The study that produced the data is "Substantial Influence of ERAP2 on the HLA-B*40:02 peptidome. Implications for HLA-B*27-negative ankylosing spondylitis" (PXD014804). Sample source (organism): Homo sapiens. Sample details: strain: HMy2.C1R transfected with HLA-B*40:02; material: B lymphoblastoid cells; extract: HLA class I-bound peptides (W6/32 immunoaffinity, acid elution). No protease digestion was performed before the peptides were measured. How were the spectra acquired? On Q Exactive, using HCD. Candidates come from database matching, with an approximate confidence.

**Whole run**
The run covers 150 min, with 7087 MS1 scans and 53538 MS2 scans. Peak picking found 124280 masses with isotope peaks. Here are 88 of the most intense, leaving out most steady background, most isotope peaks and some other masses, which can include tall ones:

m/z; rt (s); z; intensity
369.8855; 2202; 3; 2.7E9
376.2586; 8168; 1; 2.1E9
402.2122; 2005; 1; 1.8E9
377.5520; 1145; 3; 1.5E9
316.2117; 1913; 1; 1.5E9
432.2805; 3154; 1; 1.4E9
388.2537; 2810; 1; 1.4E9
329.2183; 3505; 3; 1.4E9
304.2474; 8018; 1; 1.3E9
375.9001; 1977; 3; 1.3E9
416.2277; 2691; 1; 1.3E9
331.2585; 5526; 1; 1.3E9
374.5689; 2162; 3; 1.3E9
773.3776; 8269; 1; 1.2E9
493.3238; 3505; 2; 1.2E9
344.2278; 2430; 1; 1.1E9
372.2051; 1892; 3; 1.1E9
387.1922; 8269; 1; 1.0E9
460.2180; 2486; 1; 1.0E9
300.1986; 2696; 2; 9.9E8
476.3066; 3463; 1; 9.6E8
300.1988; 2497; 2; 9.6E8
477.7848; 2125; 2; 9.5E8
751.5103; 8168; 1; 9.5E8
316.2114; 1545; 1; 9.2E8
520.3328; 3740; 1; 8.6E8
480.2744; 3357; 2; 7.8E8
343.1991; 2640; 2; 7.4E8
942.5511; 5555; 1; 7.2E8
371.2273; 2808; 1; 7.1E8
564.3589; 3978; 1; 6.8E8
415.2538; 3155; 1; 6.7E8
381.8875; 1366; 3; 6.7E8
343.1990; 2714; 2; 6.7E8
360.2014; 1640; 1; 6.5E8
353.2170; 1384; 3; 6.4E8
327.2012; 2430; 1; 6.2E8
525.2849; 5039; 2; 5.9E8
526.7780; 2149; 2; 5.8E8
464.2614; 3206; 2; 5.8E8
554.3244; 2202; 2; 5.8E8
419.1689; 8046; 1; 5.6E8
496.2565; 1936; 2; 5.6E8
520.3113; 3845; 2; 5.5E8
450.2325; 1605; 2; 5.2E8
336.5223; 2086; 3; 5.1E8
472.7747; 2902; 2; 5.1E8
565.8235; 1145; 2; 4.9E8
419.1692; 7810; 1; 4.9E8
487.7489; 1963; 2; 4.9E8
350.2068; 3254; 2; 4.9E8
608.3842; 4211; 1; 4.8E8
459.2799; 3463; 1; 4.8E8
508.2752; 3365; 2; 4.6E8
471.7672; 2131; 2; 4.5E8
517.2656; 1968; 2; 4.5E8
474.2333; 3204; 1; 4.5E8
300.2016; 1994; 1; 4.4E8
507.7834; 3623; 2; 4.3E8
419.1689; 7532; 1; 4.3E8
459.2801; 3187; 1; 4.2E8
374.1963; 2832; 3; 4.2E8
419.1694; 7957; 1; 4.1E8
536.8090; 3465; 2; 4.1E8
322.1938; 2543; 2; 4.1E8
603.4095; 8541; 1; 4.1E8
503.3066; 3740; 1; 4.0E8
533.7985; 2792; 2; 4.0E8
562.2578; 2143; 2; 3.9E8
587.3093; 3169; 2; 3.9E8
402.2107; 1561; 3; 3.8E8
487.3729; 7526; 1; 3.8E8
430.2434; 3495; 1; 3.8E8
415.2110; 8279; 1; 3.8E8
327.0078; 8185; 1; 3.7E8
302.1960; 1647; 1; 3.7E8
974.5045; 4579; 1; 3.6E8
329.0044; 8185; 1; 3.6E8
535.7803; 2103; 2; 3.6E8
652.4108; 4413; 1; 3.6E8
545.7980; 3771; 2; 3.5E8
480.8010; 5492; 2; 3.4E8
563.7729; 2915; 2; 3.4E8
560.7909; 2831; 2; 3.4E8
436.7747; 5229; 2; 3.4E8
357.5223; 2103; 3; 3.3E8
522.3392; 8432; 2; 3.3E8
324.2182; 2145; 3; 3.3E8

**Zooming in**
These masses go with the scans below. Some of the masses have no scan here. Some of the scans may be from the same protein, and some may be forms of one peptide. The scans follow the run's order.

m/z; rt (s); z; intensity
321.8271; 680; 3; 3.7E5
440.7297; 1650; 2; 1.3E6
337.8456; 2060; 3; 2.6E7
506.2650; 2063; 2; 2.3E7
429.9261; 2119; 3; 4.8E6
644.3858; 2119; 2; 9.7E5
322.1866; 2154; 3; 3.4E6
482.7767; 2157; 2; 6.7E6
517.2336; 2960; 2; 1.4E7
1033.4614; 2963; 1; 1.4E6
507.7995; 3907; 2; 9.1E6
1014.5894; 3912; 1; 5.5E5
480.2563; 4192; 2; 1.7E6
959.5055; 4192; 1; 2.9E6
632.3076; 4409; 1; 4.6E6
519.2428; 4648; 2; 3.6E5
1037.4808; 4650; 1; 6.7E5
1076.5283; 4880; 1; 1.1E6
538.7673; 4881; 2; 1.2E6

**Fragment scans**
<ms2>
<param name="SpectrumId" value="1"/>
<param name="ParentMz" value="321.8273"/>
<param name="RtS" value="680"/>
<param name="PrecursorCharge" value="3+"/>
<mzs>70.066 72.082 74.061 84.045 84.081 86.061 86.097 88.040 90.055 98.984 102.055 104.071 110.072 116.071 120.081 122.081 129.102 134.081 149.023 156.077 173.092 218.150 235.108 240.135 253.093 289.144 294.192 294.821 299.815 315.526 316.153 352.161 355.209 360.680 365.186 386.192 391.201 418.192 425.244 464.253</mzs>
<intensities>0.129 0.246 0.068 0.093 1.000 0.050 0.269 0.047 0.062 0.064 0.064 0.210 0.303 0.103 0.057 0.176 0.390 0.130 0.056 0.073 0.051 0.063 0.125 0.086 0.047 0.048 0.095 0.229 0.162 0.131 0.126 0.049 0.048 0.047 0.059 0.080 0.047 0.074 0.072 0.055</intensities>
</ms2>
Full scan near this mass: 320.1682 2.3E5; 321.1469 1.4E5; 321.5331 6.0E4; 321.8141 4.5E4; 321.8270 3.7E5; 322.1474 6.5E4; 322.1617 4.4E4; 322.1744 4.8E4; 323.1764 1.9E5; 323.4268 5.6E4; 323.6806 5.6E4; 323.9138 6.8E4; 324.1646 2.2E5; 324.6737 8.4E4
Peak annotations:
mz,ion
90.06,y1
218.15,y2
355.21,y3
360.68,y6++
418.19,y7++
391.20,b3
352.16,y6-NH3++
386.19,y7-CH4SO++
316.15,prec-NH3+++
84.08,Imm-K-NH3
88.04,Imm-D
110.07,Imm-H
120.08,Imm-F
Potential peptides:
1. KDFM(ox)AHKA	strong, 90%

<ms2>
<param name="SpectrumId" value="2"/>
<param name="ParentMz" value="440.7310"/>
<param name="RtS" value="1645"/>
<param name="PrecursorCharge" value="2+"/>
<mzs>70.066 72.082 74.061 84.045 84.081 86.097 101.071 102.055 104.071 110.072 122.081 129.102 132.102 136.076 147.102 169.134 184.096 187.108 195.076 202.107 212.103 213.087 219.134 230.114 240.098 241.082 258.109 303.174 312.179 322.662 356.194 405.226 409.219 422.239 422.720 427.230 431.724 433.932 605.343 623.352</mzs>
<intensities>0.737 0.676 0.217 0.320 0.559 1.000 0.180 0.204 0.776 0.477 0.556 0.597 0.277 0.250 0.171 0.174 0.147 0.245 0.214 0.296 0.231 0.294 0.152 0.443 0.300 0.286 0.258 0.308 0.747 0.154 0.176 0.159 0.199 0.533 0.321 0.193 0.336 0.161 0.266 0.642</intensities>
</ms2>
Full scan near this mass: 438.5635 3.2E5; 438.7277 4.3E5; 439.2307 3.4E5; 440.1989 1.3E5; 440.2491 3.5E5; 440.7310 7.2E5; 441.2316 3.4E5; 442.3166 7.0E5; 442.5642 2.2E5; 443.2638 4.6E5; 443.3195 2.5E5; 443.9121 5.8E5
Peak annotations:
mz,ion
219.13,y2
356.19,y3
427.23,y4
623.35,y6
312.18,y6++
258.11,b2
409.22,y4-H2O
605.34,y6-H2O
303.17,y6-H2O++
240.10,b2-H2O
241.08,b2-NH3
322.66,b6-H2O++
101.07,a1
230.11,a2
431.72,prec-H2O++
405.23,PVAH internal
70.07,Imm-P
72.08,Imm-V
74.06,Imm-T
84.05,Imm-E-H2O
102.06,Imm-E
110.07,Imm-H
Potential peptides:
1. QEPVAHTV	strong, 95%

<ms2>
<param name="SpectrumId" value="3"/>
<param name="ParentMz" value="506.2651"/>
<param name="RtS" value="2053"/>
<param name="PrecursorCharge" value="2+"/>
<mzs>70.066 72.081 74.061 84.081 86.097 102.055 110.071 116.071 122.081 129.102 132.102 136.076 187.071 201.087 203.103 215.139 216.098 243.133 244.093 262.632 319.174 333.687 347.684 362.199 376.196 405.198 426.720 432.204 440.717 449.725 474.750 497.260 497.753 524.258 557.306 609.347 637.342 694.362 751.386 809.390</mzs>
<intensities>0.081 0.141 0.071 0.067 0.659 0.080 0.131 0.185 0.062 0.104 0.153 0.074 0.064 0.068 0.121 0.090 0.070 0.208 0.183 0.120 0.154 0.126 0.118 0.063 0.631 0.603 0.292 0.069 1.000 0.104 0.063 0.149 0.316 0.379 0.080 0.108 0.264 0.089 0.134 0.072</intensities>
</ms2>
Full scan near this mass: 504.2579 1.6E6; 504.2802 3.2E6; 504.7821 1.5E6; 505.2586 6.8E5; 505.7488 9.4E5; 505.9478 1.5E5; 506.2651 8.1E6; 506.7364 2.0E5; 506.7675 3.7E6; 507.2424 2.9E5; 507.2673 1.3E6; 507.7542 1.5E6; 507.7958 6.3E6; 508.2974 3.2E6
Peak annotations:
mz,ion
132.10,y1
524.26,b4
262.63,b4++
637.34,b5
319.17,b5++
751.39,b6
376.20,b6++
440.72,b7++
243.13,y2-H2O
432.20,b7-NH3++
609.35,a5
497.26,prec-H2O++
497.75,prec-NH3++
216.10,NE-CO internal
244.09,NE internal
74.06,Imm-T
86.10,Imm-L/I
102.06,Imm-E
110.07,Imm-H
Potential peptides:
1. RETHLNEL	very strong, 99%

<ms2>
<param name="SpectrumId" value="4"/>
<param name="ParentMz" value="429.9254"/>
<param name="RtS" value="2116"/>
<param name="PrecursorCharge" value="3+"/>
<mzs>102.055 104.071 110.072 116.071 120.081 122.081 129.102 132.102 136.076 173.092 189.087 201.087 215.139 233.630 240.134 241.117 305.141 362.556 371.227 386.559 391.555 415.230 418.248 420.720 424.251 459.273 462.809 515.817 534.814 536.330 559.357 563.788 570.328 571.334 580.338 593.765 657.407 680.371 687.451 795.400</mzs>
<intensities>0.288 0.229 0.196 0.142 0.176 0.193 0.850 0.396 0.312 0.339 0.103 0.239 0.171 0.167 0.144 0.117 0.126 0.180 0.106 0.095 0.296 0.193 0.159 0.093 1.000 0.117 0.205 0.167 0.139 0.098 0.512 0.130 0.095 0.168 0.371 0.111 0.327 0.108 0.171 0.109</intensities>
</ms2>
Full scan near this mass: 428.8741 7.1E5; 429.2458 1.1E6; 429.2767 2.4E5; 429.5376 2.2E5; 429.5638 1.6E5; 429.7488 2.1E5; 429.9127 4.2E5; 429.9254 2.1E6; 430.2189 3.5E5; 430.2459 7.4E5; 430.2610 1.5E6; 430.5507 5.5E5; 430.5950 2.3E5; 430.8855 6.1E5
Peak annotations:
mz,ion
132.10,y1
559.36,y5
687.45,y6
459.27,y8++
515.82,y9++
580.34,y10++
371.23,b3
571.33,y10-H2O++
240.13,b2-H2O
241.12,b2-NH3
570.33,b10-NH3++
424.25,prec-NH3+++
102.06,Imm-E
Potential peptides:
1. KEITEKTRVAL	very strong, 99%

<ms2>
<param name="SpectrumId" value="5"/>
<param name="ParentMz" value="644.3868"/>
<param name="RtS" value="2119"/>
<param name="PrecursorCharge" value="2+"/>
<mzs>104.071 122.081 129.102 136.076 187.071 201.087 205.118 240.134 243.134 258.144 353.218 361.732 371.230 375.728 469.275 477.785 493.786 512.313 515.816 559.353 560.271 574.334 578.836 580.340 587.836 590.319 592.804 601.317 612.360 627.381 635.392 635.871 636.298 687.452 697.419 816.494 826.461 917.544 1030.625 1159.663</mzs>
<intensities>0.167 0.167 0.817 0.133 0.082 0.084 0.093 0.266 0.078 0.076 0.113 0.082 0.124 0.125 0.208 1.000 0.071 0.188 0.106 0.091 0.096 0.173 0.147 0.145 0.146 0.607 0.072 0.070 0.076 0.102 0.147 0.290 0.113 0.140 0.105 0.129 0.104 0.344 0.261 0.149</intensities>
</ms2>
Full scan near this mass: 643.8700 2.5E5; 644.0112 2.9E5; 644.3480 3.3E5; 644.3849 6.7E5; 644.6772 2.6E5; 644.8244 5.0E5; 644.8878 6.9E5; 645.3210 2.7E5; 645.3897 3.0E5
The same neutral mass as scan 4, at another charge and at about the same time. Shared peaks include scan 4's b3, y5, y6, y9++ and y10++.
Peak annotations:
mz,ion
559.35,y5
687.45,y6
816.49,y7
917.54,y8
1030.63,y9
515.82,y9++
1159.66,y10
580.34,y10++
258.14,b2
371.23,b3
601.32,b5
493.79,b8++
578.84,b10++
240.13,b2-H2O
353.22,b3-H2O
635.39,prec-H2O++
635.87,prec-NH3++
Potential peptides:
1. KEITEKTRVAL	very strong, 99%

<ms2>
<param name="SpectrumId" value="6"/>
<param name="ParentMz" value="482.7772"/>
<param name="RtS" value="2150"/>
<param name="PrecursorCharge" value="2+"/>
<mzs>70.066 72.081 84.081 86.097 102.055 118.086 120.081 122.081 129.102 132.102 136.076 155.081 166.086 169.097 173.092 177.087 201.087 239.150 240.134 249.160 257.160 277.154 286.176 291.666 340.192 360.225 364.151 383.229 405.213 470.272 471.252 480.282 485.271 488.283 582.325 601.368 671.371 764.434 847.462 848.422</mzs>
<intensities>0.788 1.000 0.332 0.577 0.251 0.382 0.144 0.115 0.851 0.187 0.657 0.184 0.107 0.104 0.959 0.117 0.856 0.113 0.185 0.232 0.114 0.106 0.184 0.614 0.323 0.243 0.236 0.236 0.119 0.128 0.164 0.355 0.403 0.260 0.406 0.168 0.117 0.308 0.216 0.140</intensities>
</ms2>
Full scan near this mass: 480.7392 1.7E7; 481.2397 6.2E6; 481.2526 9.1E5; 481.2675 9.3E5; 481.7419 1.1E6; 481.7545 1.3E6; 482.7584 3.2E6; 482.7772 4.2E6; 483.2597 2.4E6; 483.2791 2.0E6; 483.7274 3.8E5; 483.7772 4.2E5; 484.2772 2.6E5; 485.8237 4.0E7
Peak annotations:
mz,ion
118.09,y1
286.18,y3
383.23,y4
480.28,y5
485.27,b4
582.33,b5
291.67,b5++
340.19,b6++
847.46,b8
240.13,b2-H2O
70.07,Imm-P
72.08,Imm-V
84.08,Imm-K-NH3
102.06,Imm-E
Potential peptides:
1. KEQVPPPAV	very strong, 98%
Likely also present: AEYIQKNV (2+), giving b2 201.09, y3 360.23, b3 364.15, y4 488.28, y5 601.37, y6 764.43

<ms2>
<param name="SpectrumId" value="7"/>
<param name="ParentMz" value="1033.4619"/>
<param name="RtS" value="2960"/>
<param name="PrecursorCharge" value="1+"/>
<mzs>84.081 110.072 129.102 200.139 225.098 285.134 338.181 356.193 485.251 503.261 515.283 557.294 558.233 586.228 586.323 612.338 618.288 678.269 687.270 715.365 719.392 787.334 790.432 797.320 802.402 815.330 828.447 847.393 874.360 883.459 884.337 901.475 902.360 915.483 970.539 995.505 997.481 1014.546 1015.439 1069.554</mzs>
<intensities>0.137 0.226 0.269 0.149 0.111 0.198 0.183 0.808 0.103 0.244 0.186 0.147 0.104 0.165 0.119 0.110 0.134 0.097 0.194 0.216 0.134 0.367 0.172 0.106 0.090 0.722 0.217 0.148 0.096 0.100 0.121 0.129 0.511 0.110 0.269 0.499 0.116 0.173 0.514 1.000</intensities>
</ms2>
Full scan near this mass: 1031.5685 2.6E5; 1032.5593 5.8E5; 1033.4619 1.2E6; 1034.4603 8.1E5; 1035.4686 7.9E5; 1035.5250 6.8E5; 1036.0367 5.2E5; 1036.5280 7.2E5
Peak annotations:
mz,ion
356.19,y3
503.26,y4
618.29,y5
847.39,y7
678.27,b6
815.33,b7
902.36,b8
338.18,y3-H2O
485.25,y4-H2O
797.32,b7-H2O
787.33,a7
1015.44,prec-H2O
110.07,Imm-H
Potential peptides:
1. GETQDFHSL	very strong, 99%

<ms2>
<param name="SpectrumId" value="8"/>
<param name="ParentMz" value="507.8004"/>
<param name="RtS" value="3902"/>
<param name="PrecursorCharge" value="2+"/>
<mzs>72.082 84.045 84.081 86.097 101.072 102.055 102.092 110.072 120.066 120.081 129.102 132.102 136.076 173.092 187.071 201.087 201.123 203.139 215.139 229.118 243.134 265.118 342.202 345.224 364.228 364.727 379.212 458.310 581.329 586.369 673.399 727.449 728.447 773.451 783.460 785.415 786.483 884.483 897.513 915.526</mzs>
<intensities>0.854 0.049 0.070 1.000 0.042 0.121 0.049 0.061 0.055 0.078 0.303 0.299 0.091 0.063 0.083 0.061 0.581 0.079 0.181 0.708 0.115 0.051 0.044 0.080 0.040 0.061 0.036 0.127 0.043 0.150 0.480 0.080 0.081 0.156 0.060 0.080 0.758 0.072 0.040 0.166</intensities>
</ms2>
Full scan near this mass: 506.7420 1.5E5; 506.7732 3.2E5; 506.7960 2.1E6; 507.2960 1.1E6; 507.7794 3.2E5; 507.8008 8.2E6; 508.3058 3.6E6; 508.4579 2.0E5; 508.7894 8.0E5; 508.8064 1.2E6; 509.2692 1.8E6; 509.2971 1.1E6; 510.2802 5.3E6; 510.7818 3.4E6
Peak annotations:
mz,ion
345.22,y3
458.31,y4
586.37,y5
673.40,y6
786.48,y7
915.53,y8
229.12,b2
342.20,b3
897.51,y8-H2O
201.12,a2
215.14,EL-CO internal
243.13,EL internal
72.08,Imm-V
84.05,Imm-E-H2O
86.10,Imm-L/I
101.07,Imm-Q
102.06,Imm-E
Potential peptides:
1. VELSQLRVA	very strong, 99%

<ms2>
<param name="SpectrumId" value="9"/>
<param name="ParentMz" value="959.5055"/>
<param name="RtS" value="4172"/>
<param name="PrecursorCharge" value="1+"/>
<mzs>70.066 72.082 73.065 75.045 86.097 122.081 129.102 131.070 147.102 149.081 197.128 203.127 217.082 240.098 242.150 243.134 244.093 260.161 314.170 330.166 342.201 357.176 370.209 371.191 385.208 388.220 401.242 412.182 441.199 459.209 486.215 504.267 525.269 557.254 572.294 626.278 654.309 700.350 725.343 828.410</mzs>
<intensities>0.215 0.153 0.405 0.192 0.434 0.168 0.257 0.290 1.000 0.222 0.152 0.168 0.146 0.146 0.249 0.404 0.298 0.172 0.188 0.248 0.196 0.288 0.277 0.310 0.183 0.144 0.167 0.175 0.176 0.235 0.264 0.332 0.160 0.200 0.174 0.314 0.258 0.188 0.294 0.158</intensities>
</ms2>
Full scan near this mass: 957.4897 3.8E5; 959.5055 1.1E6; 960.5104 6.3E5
Peak annotations:
mz,ion
260.16,y2
388.22,y3
243.13,b2
330.17,b3
459.21,b4
572.29,b5
700.35,b6
828.41,b7
242.15,y2-H2O
370.21,y3-H2O
441.20,b4-H2O
371.19,ELQ internal
86.10,Imm-L/I
Potential peptides:
1. LESELQQL	very strong, 99%

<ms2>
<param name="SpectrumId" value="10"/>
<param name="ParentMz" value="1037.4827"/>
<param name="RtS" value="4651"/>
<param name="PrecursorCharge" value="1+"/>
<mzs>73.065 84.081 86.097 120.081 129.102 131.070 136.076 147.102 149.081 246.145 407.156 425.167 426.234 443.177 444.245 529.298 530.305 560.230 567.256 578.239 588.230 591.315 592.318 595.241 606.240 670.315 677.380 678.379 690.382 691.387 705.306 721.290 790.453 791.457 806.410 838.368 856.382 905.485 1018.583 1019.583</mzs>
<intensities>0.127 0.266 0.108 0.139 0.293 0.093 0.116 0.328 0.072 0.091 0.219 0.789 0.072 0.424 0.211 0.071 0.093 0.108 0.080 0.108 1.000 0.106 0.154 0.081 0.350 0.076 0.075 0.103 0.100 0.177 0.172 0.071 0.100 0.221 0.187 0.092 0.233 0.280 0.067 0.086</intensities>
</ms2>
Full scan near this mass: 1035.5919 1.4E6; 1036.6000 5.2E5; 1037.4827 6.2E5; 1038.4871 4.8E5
Peak annotations:
mz,ion
246.15,y2
443.18,b4
606.24,b5
705.31,b6
425.17,b4-H2O
588.23,b5-H2O
86.10,Imm-L/I
136.08,Imm-Y
Potential peptides:
1. (pyro)-QETTYVSNL	very strong, 99%

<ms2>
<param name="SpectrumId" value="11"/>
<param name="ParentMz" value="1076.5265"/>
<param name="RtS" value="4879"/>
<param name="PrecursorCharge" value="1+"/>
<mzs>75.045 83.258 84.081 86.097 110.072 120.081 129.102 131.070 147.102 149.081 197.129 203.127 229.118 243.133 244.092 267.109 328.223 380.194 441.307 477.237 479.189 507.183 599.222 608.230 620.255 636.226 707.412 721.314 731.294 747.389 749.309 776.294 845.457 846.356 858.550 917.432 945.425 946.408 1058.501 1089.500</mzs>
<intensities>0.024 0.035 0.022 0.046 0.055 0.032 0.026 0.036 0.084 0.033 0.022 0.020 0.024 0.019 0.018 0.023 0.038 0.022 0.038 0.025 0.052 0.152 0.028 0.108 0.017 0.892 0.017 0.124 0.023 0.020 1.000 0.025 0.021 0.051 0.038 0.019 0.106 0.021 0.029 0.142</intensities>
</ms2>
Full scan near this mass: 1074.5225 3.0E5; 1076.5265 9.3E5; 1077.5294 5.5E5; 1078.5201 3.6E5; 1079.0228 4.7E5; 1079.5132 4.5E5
Peak annotations:
mz,ion
328.22,y3
441.31,y4
707.41,y6
507.18,b4
636.23,b5
749.31,b6
846.36,b7
945.43,b8
731.29,b6-H2O
479.19,a4
608.23,a5
721.31,a6
917.43,a8
197.13,PV internal
243.13,EL internal
267.11,EH internal
380.19,HEL internal
86.10,Imm-L/I
110.07,Imm-H
Potential peptides:
1. (pyro)-QEEHELPVL	very strong, 99%

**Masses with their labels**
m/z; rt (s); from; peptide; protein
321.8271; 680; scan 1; KDFM(ox)AHKA; GZF1
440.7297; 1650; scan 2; QEPVAHTV; SASH3
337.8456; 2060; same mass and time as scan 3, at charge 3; RETHLNEL; SASH3
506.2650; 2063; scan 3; RETHLNEL; SASH3
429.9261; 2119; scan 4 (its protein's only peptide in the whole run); KEITEKTRVAL; SNW1 (rests on one peptide)
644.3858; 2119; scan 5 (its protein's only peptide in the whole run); KEITEKTRVAL; SNW1 (rests on one peptide)
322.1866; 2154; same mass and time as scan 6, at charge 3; KEQVPPPAV; TMEM214
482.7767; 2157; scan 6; KEQVPPPAV; TMEM214
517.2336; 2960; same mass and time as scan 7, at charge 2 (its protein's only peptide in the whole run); GETQDFHSL; NPLOC4 (rests on one peptide)
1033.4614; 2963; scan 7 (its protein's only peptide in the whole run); GETQDFHSL; NPLOC4 (rests on one peptide)
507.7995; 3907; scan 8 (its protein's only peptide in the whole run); VELSQLRVA; RPL35 (rests on one peptide)
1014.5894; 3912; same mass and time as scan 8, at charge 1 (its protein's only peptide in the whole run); VELSQLRVA; RPL35 (rests on one peptide)
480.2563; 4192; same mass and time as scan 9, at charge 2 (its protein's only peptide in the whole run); LESELQQL; PBXIP1 (rests on one peptide)
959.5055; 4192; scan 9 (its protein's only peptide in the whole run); LESELQQL; PBXIP1 (rests on one peptide)
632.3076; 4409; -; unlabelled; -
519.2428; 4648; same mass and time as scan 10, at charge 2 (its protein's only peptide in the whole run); (pyro)-QETTYVSNL; GPN1 (rests on one peptide)
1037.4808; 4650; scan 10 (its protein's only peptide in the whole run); (pyro)-QETTYVSNL; GPN1 (rests on one peptide)
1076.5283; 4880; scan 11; (pyro)-QEEHELPVL; SASH3
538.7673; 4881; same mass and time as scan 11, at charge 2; (pyro)-QEEHELPVL; SASH3

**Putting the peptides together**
- Scans 2, 3 and 11: 3 peptides of SAM and SH3 domain-containing protein 3 (SASH3, O75995). These scans cover residues 133-141, 288-295 and 331-338 of its 380 residues.